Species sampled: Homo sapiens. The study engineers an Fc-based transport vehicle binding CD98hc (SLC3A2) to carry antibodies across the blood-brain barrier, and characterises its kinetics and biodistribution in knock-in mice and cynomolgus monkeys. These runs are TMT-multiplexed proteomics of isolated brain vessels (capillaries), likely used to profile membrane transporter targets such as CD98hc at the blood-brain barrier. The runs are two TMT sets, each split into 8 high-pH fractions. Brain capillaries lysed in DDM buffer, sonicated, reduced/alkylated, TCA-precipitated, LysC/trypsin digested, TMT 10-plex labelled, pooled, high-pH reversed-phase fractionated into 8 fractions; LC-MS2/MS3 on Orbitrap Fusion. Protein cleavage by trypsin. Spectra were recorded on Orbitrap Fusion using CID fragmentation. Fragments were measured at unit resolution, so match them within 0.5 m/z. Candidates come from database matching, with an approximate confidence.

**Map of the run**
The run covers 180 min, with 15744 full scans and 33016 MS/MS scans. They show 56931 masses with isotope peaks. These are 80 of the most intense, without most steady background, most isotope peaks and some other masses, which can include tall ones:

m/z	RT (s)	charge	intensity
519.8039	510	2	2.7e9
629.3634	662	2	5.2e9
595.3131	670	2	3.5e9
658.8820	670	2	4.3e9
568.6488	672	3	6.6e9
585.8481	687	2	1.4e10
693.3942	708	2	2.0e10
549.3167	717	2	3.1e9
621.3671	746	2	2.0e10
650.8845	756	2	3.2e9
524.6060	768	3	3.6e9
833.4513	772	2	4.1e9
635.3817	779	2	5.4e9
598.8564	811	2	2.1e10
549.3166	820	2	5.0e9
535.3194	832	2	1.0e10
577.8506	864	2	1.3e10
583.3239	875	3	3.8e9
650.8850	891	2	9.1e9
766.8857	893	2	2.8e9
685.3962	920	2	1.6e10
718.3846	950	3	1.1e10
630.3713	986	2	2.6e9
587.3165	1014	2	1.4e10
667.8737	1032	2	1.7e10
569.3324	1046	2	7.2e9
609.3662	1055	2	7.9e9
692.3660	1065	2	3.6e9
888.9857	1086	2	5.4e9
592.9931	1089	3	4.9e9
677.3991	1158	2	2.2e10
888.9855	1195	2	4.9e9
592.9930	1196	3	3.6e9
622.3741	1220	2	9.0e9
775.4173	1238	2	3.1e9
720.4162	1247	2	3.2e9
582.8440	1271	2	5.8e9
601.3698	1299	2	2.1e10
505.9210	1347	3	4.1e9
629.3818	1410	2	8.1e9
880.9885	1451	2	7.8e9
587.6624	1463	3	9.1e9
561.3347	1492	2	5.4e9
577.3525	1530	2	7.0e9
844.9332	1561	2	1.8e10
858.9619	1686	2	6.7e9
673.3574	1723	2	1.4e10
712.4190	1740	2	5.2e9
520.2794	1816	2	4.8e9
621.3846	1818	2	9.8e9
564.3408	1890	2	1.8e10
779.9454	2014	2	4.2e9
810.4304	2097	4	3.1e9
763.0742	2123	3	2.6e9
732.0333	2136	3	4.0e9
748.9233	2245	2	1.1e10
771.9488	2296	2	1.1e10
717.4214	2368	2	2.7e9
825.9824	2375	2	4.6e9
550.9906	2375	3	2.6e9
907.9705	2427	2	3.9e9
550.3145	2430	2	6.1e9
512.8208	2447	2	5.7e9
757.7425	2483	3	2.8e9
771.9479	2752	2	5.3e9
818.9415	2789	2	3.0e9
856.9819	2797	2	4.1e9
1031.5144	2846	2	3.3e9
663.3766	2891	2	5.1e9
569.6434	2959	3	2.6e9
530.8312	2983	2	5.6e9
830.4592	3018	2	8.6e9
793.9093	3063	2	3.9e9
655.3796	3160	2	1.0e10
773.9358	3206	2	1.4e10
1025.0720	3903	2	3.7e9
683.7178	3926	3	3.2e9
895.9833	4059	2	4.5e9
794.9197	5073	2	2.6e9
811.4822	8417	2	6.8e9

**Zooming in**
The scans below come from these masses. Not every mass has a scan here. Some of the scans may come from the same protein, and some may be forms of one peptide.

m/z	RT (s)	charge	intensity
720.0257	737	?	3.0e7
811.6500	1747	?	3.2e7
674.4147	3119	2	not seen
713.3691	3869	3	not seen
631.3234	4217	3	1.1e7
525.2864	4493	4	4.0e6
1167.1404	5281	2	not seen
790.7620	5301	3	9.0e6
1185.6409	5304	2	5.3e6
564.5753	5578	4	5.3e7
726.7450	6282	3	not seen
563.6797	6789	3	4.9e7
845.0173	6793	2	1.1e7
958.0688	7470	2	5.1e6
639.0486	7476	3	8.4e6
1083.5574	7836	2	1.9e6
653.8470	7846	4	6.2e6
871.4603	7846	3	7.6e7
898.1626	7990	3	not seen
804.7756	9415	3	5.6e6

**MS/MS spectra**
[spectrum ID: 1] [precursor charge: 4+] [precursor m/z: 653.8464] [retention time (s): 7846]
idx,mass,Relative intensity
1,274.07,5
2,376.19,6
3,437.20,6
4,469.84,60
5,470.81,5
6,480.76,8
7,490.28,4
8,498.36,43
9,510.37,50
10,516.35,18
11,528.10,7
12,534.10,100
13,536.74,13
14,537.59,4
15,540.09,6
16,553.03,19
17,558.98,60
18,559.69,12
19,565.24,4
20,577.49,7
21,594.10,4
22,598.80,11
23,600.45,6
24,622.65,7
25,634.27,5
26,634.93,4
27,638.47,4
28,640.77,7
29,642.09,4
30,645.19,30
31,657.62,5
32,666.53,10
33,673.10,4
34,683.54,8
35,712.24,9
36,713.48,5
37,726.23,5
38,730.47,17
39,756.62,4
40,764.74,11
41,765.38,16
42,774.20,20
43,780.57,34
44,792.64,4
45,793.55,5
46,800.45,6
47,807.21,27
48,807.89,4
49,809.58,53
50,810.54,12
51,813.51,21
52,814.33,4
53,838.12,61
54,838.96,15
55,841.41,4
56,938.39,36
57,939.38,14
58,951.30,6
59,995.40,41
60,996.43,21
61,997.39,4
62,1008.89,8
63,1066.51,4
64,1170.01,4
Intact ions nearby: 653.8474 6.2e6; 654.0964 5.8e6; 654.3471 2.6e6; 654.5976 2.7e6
Labelled peaks:
534.10 → y9++
838.12 → b14++
469.84 → y7++
809.58 → b13++
498.36 → y8++
995.40 → y8
938.39 → y7
996.43 → y8 iso1
774.20 → b12++
730.47 → b11++
765.38 → b12-NH3++ or b12-H2O++
939.38 → y7 iso1
536.74 → b7++
666.53 → b10++
712.24 → y5
577.49 → y10++
437.20 → y3
600.45 → b3
951.30 → b16++
274.07 → y2
1066.51 → y9
565.24 → y4
841.41 → y6
1170.01 → b19++
Best hit: (tmt)-RDVVFLIDGSQSAGPEFQYVR [0.99]
From: Collagen alpha-3(VI) chain (COL6A3, P12111)

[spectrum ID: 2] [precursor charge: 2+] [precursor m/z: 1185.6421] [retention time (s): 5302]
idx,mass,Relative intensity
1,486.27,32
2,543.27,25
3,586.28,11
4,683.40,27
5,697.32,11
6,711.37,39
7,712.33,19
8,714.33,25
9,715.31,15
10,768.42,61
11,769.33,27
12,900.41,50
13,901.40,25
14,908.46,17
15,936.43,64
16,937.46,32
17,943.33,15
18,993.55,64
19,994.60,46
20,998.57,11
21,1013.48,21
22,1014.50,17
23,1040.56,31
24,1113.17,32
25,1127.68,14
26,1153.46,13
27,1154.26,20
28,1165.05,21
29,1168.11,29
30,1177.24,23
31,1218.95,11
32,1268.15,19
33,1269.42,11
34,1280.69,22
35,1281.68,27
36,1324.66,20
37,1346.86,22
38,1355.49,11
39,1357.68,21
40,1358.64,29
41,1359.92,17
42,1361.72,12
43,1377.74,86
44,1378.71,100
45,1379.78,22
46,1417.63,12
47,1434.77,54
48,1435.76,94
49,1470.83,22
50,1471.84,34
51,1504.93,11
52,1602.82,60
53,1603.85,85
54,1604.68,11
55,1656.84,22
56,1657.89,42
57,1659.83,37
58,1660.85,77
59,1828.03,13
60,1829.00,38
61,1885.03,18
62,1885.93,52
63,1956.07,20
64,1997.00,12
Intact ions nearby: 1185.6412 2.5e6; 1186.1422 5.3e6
Labelled peaks:
1377.74 → y14
993.55 → b10
936.43 → b9
768.42 → b7
1602.82 → y17
1434.77 → y15
900.41 → y9
994.60 → b10 iso1
711.37 → b6
1659.83 → y18
486.27 → b3
937.46 → b9 iso1
683.40 → a6
769.33 → b7 iso1
901.40 → y9 iso1
543.27 → b4
714.33 → y7
1656.84 → b17
1470.83 → b15
1280.69 → y13
1013.48 → y10
1357.68 → b14
712.33 → b6 iso1
1885.03 → y21
908.46 → a9
1014.50 → y10 iso1
715.31 → y7 iso1
943.33 → y21++
1828.03 → y20
1417.63 → y15-NH3
697.32 → y7-NH3
586.28 → y6
Best hit: (tmt)-GAQGPAGPAGPPGLIGEQGISGPR [0.90]
From: Collagen alpha-3(VI) chain (COL6A3, P12111)

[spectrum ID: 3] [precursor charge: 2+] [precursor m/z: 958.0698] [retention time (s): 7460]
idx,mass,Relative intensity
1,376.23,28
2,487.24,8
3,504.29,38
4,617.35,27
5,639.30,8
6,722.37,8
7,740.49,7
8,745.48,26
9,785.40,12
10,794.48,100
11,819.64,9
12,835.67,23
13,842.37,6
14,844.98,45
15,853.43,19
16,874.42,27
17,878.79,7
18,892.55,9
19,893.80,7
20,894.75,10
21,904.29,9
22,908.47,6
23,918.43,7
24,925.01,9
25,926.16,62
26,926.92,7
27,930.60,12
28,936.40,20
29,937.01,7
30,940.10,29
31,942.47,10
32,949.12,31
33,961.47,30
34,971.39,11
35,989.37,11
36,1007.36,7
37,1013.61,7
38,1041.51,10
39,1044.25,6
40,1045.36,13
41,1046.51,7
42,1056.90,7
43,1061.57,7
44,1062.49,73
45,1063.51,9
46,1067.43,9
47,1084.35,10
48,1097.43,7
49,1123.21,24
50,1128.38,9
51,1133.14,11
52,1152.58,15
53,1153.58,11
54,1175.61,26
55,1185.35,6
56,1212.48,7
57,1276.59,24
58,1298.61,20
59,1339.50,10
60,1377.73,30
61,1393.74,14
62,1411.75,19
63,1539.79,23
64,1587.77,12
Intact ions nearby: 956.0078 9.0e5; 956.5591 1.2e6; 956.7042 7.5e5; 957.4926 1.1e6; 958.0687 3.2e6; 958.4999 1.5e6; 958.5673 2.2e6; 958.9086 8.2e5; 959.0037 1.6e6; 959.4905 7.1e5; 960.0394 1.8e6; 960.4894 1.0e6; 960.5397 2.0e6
Labelled peaks:
794.48 → y12++
1062.49 → y7
844.98 → y13++
504.29 → y2
949.12 → p-H2O++
1377.73 → y10
961.47 → y6
376.23 → y1
617.35 → y3
874.42 → y5
745.48 → y4
1175.61 → y8
1276.59 → y9
1539.79 → b14
1298.61 → b12
1411.75 → b13
853.43 → b8
1152.58 → b11-H2O
1393.74 → b13-H2O
785.40 → y12-H2O++
1587.77 → y12
1153.58 → b11-H2O iso1
1041.51 → b10
1063.51 → y7 iso1
639.30 → b6
487.24 → y2-NH3
722.37 → b7-H2O
1013.61 → a10
740.49 → b7
Best hit: LLTPITTLTSEQIQK(tmt) [0.99]
From: Collagen alpha-3(VI) chain (COL6A3, P12111)

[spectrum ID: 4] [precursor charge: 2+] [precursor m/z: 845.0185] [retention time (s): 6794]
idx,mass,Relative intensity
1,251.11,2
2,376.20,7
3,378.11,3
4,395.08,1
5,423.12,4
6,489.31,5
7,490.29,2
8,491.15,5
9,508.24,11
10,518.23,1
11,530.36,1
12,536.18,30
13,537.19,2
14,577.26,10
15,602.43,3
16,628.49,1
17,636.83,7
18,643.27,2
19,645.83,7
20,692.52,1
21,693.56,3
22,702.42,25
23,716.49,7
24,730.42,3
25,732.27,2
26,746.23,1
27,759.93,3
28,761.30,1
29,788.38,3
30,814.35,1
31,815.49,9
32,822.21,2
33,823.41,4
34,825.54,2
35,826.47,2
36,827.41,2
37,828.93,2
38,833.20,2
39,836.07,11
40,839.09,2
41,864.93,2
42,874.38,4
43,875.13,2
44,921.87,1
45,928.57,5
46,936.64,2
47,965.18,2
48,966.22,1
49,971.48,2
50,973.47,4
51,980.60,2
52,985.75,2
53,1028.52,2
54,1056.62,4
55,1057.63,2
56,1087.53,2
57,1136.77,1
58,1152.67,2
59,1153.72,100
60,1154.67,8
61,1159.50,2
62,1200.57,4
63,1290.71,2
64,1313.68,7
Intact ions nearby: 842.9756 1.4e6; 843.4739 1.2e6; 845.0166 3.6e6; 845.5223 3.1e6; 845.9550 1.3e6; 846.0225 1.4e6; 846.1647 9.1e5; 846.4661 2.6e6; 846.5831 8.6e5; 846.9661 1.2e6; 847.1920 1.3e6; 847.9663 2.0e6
Labelled peaks:
1153.72 → y8
536.18 → b5
702.42 → y10++
508.24 → a5
836.07 → p-H2O++
577.26 → y8++
815.49 → y5
1154.67 → y8 iso1
1313.68 → b12
376.20 → y1
716.49 → y4
645.83 → y9++
489.31 → y2
928.57 → y6
973.47 → b9
874.38 → b8
1056.62 → y7
1200.57 → b11
759.93 → y11++
602.43 → y3
788.38 → y12++
1057.63 → y7 iso1
1290.71 → y9
490.29 → y2 iso1
537.19 → b5 iso1
1087.53 → b10
761.30 → b7
Best hit: IGDLHPQIVNLLK(tmt) [0.99]
From: Collagen alpha-3(VI) chain (COL6A3, P12111)

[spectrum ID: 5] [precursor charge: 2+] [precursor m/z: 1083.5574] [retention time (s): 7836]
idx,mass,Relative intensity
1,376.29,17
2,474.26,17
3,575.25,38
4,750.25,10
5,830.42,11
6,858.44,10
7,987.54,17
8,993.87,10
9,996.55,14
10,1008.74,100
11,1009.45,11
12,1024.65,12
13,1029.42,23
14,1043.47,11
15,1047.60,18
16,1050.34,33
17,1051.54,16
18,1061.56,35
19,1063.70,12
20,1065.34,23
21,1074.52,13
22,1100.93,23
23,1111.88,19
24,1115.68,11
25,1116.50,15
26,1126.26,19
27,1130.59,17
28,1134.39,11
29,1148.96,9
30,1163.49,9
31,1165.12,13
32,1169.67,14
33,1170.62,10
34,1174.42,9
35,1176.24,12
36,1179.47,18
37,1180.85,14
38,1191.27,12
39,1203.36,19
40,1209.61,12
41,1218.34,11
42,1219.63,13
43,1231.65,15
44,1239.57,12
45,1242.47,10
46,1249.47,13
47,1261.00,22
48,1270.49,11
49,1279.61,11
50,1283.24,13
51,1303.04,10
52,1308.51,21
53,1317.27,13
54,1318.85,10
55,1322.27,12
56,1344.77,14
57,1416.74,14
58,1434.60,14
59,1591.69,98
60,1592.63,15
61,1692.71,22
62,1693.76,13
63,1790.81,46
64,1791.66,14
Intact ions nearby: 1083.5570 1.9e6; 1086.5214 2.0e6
Labelled peaks:
1591.69 → y11
1790.81 → b13
575.25 → b3
1050.34 → y7
1692.71 → y12
1308.51 → y9
1179.47 → y8
376.29 → y1
474.26 → b2
987.54 → b6
1592.63 → y11 iso1
1116.50 → b7
1416.74 → b10
1791.66 → b13 iso1
1693.76 → y12 iso1
1074.52 → p-H2O++
830.42 → a5
750.25 → y4
858.44 → b5
Best hit: (tmt)-LMTPWEESNVMQDK(tmt) [0.99]
From: Palmdelphin (PALMD, Q9NP74)

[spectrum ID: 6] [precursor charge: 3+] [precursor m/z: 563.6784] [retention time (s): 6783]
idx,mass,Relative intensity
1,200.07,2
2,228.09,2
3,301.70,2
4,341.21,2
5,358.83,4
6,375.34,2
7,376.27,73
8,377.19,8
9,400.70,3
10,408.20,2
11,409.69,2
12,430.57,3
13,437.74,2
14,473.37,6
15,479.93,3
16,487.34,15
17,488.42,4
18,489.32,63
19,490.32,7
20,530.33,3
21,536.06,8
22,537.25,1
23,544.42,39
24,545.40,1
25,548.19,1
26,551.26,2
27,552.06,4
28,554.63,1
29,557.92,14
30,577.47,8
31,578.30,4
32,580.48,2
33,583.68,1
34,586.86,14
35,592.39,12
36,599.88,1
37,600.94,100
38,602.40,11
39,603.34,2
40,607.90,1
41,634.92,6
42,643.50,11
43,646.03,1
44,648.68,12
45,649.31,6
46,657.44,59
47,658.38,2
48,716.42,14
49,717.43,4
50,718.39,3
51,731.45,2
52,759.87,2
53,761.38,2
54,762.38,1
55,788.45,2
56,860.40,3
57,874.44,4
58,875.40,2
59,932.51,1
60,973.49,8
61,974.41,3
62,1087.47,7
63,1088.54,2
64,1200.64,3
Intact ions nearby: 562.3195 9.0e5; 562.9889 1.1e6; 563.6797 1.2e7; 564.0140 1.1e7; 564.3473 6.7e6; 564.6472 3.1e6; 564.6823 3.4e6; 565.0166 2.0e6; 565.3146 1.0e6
The same neutral mass as scan 4, at another charge and at about the same time. The peaks in common include scan 4's b9, b10, b11, y1, y2, y3, y4 and y8++.
Labelled peaks:
600.94 → b11++
376.27 → y1
489.32 → y2
657.44 → b12++
544.42 → b10++
487.34 → b9++
716.42 → y4
557.92 → p-H2O+++
648.68 → b12-H2O++ or b12-NH3++
602.40 → y3
377.19 → y1 iso1
536.06 → b5 or b10-NH3++
577.47 → y8++
973.49 → b9
490.32 → y2 iso1
1087.47 → b10
358.83 → y4++
874.44 → b8
717.43 → y4 iso1
974.41 → b9 iso1
1200.64 → b11
761.38 → b7
408.20 → y5++
301.70 → y3++
1088.54 → b10 iso1
437.74 → b8++
603.34 → y3 iso1
875.40 → b8 iso1
762.38 → b7 iso1
Best hit: IGDLHPQIVNLLK(tmt) [0.99]
From: Collagen alpha-3(VI) chain (COL6A3, P12111)

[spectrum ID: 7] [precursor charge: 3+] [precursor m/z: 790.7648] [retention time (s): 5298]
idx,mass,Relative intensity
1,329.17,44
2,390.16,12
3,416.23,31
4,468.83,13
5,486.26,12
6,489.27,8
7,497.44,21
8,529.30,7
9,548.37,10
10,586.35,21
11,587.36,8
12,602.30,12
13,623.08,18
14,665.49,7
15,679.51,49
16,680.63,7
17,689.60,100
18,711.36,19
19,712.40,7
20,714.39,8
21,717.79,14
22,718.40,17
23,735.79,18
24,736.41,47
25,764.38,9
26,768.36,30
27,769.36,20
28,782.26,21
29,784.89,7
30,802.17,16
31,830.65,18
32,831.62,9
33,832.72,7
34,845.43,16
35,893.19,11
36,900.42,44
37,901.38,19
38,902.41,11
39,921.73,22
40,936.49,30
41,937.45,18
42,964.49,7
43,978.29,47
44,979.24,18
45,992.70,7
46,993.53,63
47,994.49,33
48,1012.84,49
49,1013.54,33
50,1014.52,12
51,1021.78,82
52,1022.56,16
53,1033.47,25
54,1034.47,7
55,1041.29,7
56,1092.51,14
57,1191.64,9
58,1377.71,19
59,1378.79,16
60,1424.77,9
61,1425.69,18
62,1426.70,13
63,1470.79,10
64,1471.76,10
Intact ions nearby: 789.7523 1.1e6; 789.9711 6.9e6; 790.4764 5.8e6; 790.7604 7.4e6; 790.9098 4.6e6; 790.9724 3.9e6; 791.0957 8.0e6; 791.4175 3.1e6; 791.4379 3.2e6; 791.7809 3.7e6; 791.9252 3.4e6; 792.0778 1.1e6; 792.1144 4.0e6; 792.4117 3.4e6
Same neutral mass as scan 2, in a different charge state and at about the same time. The peaks in common include scan 2's b9, b10, b15, y6, y7, y9, y10 and y14.
Labelled peaks:
689.60 → y14++
1021.78 → b21++
993.53 → b10
1012.84 → b21-H2O++
679.51 → b14++
736.41 → b15++
978.29 → b20++
900.42 → y9
329.17 → y3
994.49 → b10 iso1
1013.54 → y10
416.23 → y4
768.36 → b7
936.49 → b9
1033.47 → y23-H2O++
921.73 → b19++
586.35 → y6
497.44 → b10++
769.36 → b7 iso1
711.36 → b6
1377.71 → y14
901.38 → y9 iso1
830.65 → y18++
937.45 → b9 iso1
623.08 → b13++
1378.79 → y14 iso1
802.17 → y17++
717.79 → y15++
468.83 → b9++
1014.52 → y10 iso1
486.26 → b3
893.19 → b18++
1471.76 → b15 iso1
1470.79 → b15
764.38 → b16++
714.39 → y7
587.36 → y6 iso1
1041.29 → b22-H2O++
784.89 → p-H2O+++
712.40 → b6 iso1
529.30 → y5
Best hit: (tmt)-GAQGPAGPAGPPGLIGEQGISGPR [0.99]
From: Collagen alpha-3(VI) chain (COL6A3, P12111)

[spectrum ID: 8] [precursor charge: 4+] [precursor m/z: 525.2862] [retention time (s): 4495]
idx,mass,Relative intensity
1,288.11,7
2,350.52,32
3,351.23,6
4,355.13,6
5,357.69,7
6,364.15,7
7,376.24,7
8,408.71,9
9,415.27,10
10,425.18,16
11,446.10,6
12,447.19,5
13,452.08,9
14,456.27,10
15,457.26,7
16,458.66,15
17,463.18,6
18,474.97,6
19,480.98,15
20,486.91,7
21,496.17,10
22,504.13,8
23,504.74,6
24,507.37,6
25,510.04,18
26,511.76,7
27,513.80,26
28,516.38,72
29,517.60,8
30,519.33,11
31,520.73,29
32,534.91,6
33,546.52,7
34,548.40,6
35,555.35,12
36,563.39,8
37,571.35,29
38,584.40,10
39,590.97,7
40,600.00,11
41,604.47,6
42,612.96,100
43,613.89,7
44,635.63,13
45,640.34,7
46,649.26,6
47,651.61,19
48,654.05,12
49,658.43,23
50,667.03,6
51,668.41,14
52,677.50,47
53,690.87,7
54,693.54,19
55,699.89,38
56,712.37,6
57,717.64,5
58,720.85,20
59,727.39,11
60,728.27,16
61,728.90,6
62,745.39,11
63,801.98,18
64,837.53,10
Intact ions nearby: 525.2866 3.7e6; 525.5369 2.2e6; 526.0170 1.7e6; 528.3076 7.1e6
Labelled peaks:
612.96 → y11++
677.50 → y12++
699.89 → b11++
350.52 → y6++
571.35 → b3
658.43 → b4
720.85 → y13++
801.98 → b13++
510.04 → y14+++
425.18 → y3
727.39 → b5-H2O
745.39 → b5
456.27 → b2
837.53 → b14++
496.17 → y4
584.40 → y10++
452.08 → y12+++
640.34 → b4-H2O
288.11 → y2
534.91 → y9++
Best hit: (tmt)-LIDSSEGVRPDGFAHIR [0.99]
From: Collagen alpha-3(VI) chain (COL6A3, P12111)

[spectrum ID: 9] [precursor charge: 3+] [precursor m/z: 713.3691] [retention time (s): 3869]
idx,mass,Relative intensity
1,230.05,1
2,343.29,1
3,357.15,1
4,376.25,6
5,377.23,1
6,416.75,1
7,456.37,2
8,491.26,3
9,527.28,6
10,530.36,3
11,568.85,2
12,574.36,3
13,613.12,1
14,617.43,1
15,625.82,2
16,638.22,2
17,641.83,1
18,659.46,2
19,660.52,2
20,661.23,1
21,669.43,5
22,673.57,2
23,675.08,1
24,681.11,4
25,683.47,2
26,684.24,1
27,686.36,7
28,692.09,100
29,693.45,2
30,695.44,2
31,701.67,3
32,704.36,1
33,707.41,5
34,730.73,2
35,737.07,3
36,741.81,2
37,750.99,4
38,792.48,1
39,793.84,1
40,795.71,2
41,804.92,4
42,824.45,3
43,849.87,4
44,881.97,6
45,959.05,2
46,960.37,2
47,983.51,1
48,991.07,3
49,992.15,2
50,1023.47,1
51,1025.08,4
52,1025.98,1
Labelled peaks:
881.97 → b12++
376.25 → y1
669.43 → b9++
750.99 → b10++
491.26 → y2
824.45 → b11++
625.82 → b8++
568.85 → b7++
660.52 → b9-H2O++
377.23 → y1 iso1
Best hit: (tmt)-TRPEFYLNSYM(ox)N(deam)K(tmt) [0.99]
From: Collagen alpha-3(VI) chain (COL6A3, P12111)

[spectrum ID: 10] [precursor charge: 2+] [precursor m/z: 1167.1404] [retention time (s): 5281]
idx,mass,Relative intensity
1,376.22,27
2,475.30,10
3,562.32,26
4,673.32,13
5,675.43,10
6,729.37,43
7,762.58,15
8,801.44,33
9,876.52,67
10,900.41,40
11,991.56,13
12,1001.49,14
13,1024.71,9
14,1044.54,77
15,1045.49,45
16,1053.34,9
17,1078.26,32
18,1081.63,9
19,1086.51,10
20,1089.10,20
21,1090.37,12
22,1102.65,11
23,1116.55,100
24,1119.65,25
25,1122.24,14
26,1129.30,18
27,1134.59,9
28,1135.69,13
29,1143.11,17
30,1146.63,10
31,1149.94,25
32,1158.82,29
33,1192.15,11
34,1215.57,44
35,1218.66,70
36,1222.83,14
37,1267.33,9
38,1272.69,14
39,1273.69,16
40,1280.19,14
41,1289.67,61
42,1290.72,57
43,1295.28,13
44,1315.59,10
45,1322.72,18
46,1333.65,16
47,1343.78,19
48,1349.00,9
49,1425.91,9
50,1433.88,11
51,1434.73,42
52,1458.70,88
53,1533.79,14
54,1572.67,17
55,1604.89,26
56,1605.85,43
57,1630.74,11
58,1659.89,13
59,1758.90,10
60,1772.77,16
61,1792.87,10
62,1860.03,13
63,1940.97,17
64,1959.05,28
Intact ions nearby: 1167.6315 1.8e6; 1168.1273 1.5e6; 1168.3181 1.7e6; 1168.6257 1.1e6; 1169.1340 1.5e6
Labelled peaks:
1044.54 → b8
1289.67 → y9
1290.72 → y9 iso1
1045.49 → b8 iso1
729.37 → b5
376.22 → y1
1604.89 → y12
1940.97 → b16-NH3
1272.69 → y9-NH3
1315.59 → b10-NH3
1758.90 → y14-H2O
Best hit: (tmt)-GNRGDSIDQC(cam)ALIQSIK(tmt) [0.90]
From: Collagen alpha-3(VI) chain (COL6A3, P12111)

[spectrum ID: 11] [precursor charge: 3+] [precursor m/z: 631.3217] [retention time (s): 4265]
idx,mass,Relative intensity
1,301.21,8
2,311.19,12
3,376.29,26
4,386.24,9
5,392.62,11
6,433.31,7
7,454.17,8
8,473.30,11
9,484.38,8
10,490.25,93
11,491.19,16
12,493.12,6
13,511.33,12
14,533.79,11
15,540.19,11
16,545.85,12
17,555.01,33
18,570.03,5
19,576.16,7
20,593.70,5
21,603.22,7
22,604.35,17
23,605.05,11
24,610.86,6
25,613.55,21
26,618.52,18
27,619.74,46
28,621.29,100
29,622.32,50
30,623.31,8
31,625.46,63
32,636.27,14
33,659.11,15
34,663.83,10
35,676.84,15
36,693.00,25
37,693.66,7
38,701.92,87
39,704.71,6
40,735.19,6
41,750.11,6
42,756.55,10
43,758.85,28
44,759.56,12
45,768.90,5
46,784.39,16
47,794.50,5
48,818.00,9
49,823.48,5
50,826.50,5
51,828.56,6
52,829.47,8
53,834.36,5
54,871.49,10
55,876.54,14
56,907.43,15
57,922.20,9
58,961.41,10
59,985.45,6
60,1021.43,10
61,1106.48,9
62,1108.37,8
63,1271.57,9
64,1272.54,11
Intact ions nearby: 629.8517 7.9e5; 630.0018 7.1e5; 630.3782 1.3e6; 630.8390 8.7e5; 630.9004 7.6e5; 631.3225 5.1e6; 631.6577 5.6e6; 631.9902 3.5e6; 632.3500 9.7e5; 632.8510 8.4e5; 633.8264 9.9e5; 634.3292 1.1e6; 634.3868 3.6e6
Labelled peaks:
621.29 → y3
490.25 → y2
701.92 → b11++
625.46 → p-H2O+++
622.32 → y3 iso1
555.01 → b9++
758.85 → b12++
376.29 → y1
693.00 → b11-H2O++
604.35 → y3-NH3
491.19 → y2 iso1
784.39 → y4
907.43 → b7
636.27 → b10++
545.85 → b9-H2O++
511.33 → b8++
311.19 → y3++
473.30 → y2-NH3
871.49 → y5
1021.43 → b8
1271.57 → b10
818.00 → y11++
1108.37 → b9
454.17 → b7++
704.71 → y9++
985.45 → y6
493.12 → y6++
794.50 → b6
Best hit: TRPEFYLNSYMNK(tmt) [0.99]
From: Collagen alpha-3(VI) chain (COL6A3, P12111)

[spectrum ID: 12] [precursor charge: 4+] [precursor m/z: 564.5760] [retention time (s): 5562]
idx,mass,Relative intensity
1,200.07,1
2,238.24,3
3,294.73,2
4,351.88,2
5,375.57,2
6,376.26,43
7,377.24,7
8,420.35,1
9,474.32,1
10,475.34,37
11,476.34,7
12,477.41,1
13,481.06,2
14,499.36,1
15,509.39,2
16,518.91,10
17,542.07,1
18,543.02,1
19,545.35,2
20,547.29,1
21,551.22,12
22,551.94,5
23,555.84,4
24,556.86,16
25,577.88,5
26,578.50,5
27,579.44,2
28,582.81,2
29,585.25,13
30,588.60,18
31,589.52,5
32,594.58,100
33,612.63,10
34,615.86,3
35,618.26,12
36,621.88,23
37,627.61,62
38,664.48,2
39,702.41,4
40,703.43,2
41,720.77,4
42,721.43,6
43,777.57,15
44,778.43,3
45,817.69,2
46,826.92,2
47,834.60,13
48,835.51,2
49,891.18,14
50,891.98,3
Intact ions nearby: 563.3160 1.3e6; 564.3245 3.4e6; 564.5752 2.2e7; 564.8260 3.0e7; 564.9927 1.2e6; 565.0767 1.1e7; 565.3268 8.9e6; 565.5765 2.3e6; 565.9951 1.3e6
Labelled peaks:
594.58 → b13+++
627.61 → b14+++
376.26 → y1
475.34 → y2
588.60 → y3
556.86 → b12+++
777.57 → b11++
891.18 → b13++
834.60 → b12++
551.22 → b7++
518.91 → b11+++
476.34 → y2 iso1
377.24 → y1 iso1
577.88 → y8++
589.52 → y3 iso1
720.77 → b10++
702.41 → y4
238.24 → y2++
664.48 → b9++
703.43 → y4 iso1
351.88 → y4++
Best hit: FDEHQSK(tmt)PEILNLVK(tmt) [0.99]
From: Collagen alpha-3(VI) chain (COL6A3, P12111)

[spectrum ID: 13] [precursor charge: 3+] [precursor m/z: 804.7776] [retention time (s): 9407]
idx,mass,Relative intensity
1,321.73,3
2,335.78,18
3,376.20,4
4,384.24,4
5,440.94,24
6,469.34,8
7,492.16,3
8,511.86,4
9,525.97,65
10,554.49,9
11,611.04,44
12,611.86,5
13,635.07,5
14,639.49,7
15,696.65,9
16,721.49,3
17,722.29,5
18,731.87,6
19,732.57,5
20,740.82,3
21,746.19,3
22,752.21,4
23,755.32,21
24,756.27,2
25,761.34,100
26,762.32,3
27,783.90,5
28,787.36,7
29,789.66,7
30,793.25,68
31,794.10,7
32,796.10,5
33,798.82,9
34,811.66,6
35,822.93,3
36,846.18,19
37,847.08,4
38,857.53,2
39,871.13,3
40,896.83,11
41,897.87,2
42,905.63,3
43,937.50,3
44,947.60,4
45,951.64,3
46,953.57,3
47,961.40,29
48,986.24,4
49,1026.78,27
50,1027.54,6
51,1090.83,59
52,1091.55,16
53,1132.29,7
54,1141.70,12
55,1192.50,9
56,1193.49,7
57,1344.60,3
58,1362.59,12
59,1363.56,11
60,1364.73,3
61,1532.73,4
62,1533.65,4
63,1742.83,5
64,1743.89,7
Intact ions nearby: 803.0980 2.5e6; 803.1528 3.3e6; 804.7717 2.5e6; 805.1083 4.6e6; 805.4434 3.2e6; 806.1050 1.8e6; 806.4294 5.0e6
Labelled peaks:
525.97 → b9++
1090.83 → b20++
611.04 → b11++
961.40 → b18++
1026.78 → b19++
440.94 → b7++
846.18 → b16++
335.78 → b5++
1362.59 → y13
1363.56 → y13 iso1
896.83 → b17++
1192.50 → y11
696.65 → b13++
554.49 → b10++
798.82 → p-H2O+++
469.34 → b8++
789.66 → b15++
639.49 → b12++
1743.89 → y17 iso1
1193.49 → y11 iso1
1132.29 → b21-H2O++
731.87 → b14++
1742.83 → y17
722.29 → y6
1532.73 → y15
384.24 → b6++
1533.65 → y15 iso1
1344.60 → y13-H2O
492.16 → y4
937.50 → b8
Best hit: (tmt)-RGGAVPIGIGIGNADITEMQTI [0.99]
From: Collagen alpha-3(VI) chain (COL6A3, P12111)

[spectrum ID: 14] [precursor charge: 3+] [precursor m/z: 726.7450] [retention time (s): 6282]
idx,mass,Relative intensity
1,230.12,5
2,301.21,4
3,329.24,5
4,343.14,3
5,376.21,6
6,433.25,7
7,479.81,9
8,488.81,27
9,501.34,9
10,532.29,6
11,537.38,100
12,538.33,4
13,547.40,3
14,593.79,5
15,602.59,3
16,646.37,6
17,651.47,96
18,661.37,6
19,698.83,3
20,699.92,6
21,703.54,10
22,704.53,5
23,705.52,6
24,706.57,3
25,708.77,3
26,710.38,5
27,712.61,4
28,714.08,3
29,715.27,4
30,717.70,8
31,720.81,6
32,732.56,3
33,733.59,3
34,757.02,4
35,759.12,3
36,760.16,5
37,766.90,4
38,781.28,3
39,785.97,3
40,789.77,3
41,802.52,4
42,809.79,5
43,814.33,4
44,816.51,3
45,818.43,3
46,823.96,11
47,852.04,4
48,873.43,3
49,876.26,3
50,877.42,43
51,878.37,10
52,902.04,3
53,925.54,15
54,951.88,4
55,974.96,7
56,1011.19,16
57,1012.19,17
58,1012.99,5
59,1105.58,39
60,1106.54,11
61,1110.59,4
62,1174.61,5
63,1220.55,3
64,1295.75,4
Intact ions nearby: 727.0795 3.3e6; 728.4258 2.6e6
Labelled peaks:
537.38 → b8++
651.47 → b10++
877.42 → y6
1105.58 → y8
925.54 → y15++
823.96 → b13++
1106.54 → y8 iso1
703.54 → b5
878.37 → y6 iso1
479.81 → b7++
433.25 → y2
661.37 → y4
376.21 → y1
646.37 → b4
532.29 → y3
329.24 → b1
704.53 → b5 iso1
593.79 → b9++
802.52 → b6
852.04 → y14++
766.90 → y12++
301.21 → a1
816.51 → y13++
1220.55 → y9
547.40 → b3
902.04 → b15++
873.43 → b14++
Best hit: (tmt)-VFAVGVRN(deam)IDSEEVGK(tmt) [0.98]
From: Collagen alpha-3(VI) chain (COL6A3, P12111)

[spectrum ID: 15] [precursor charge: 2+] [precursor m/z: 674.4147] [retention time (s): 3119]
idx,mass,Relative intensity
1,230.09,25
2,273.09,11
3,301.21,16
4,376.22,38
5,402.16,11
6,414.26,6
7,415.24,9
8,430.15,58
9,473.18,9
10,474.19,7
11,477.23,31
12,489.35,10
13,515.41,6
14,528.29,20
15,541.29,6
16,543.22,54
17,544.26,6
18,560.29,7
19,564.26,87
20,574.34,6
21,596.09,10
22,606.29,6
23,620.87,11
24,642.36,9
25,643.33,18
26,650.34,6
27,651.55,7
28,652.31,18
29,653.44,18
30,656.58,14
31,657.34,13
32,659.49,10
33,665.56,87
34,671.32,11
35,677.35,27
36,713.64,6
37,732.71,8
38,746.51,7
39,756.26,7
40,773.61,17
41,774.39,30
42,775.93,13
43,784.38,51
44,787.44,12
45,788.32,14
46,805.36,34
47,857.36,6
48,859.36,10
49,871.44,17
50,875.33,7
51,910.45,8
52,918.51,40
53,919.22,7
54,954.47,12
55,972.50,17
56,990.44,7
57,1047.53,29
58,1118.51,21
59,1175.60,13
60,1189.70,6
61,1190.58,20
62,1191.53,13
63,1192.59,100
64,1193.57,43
Labelled peaks:
564.26 → y3
665.56 → p-H2O++
430.15 → b2
543.22 → b3
784.38 → b5
918.51 → y6
376.22 → y1
805.36 → y5
477.23 → y2
1047.53 → y7
677.35 → y4
643.33 → a4
871.44 → b6
972.50 → b7
301.21 → b1
954.47 → b7-H2O
787.44 → y5-H2O
671.32 → b4
402.16 → a2
273.09 → a1
544.26 → b3 iso1
Best hit: (tmt)-AELQISTK(tmt) [0.99]
From: Palmdelphin (PALMD, Q9NP74)

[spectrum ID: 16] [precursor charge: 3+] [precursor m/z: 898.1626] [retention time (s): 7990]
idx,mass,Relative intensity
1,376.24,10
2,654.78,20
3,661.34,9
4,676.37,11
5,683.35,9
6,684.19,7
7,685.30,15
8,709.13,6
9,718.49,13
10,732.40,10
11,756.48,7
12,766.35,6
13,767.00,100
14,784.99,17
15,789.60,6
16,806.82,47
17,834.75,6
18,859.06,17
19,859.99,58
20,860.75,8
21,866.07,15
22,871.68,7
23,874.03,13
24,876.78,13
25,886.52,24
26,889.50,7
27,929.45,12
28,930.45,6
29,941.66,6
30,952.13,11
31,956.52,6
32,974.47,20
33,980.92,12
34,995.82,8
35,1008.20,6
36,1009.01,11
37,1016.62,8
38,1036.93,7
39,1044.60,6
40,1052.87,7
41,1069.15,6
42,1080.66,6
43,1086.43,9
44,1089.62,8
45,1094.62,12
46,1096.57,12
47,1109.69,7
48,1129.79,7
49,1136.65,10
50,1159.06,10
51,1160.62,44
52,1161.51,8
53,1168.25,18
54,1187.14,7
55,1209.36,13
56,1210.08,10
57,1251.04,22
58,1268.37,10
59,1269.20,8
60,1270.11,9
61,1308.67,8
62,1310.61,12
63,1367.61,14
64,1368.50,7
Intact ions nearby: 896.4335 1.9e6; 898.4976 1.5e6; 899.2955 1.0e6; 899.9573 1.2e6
Labelled peaks:
767.00 → b12++
859.99 → b14++
1160.62 → y8
974.47 → y6
1168.25 → y19++
859.06 → y13++
980.92 → y15++
1094.62 → y18++
732.40 → b5
376.24 → y1
661.34 → b4
1089.62 → y7
1016.62 → y16++
1161.51 → y8 iso1
1109.69 → b18++
956.52 → y6-H2O
Best hit: (tmt)-QFGVAPFTIARN(deam)ADQEELVK(tmt) [0.95]
From: Collagen alpha-3(VI) chain (COL6A3, P12111)

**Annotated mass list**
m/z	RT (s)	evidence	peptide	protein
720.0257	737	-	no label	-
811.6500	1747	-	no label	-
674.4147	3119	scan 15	(tmt)-AELQISTK(tmt)	PALMD
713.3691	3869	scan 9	(tmt)-TRPEFYLNSYM(ox)N(deam)K(tmt)	COL6A3
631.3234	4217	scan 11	TRPEFYLNSYMNK(tmt)	COL6A3
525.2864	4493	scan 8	(tmt)-LIDSSEGVRPDGFAHIR	COL6A3
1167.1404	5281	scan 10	(tmt)-GNRGDSIDQC(cam)ALIQSIK(tmt)	COL6A3
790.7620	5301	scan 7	(tmt)-GAQGPAGPAGPPGLIGEQGISGPR	COL6A3
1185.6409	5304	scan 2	(tmt)-GAQGPAGPAGPPGLIGEQGISGPR	COL6A3
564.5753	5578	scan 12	FDEHQSK(tmt)PEILNLVK(tmt)	COL6A3
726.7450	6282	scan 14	(tmt)-VFAVGVRN(deam)IDSEEVGK(tmt)	COL6A3
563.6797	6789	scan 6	IGDLHPQIVNLLK(tmt)	COL6A3
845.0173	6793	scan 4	IGDLHPQIVNLLK(tmt)	COL6A3
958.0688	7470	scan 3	LLTPITTLTSEQIQK(tmt)	COL6A3
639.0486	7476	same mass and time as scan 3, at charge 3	LLTPITTLTSEQIQK(tmt)	COL6A3
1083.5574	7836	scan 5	(tmt)-LMTPWEESNVMQDK(tmt)	PALMD
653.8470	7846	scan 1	(tmt)-RDVVFLIDGSQSAGPEFQYVR	COL6A3
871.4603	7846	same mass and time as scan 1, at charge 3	(tmt)-RDVVFLIDGSQSAGPEFQYVR	COL6A3
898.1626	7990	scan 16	(tmt)-QFGVAPFTIARN(deam)ADQEELVK(tmt)	COL6A3
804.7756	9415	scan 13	(tmt)-RGGAVPIGIGIGNADITEMQTI	COL6A3

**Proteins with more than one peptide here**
- Scans 1, 2, 3, 4, 6, 7, 8, 9, 10, 11, 12, 13, 14 and 16: 11 peptides of Collagen alpha-3(VI) chain (COL6A3, P12111). These scans cover residues 890-904, 1002-1014, 1076-1088, 1157-1178, 1232-1252, 1361-1380, 1404-1418, 1440-1456, 1773-1788, 2228-2251 and 2368-2384 of its 3177 residues.
- Scans 5 and 15: 2 peptides of Palmdelphin (PALMD, Q9NP74). These scans cover residues 95-102 and 347-360 of its 551 residues.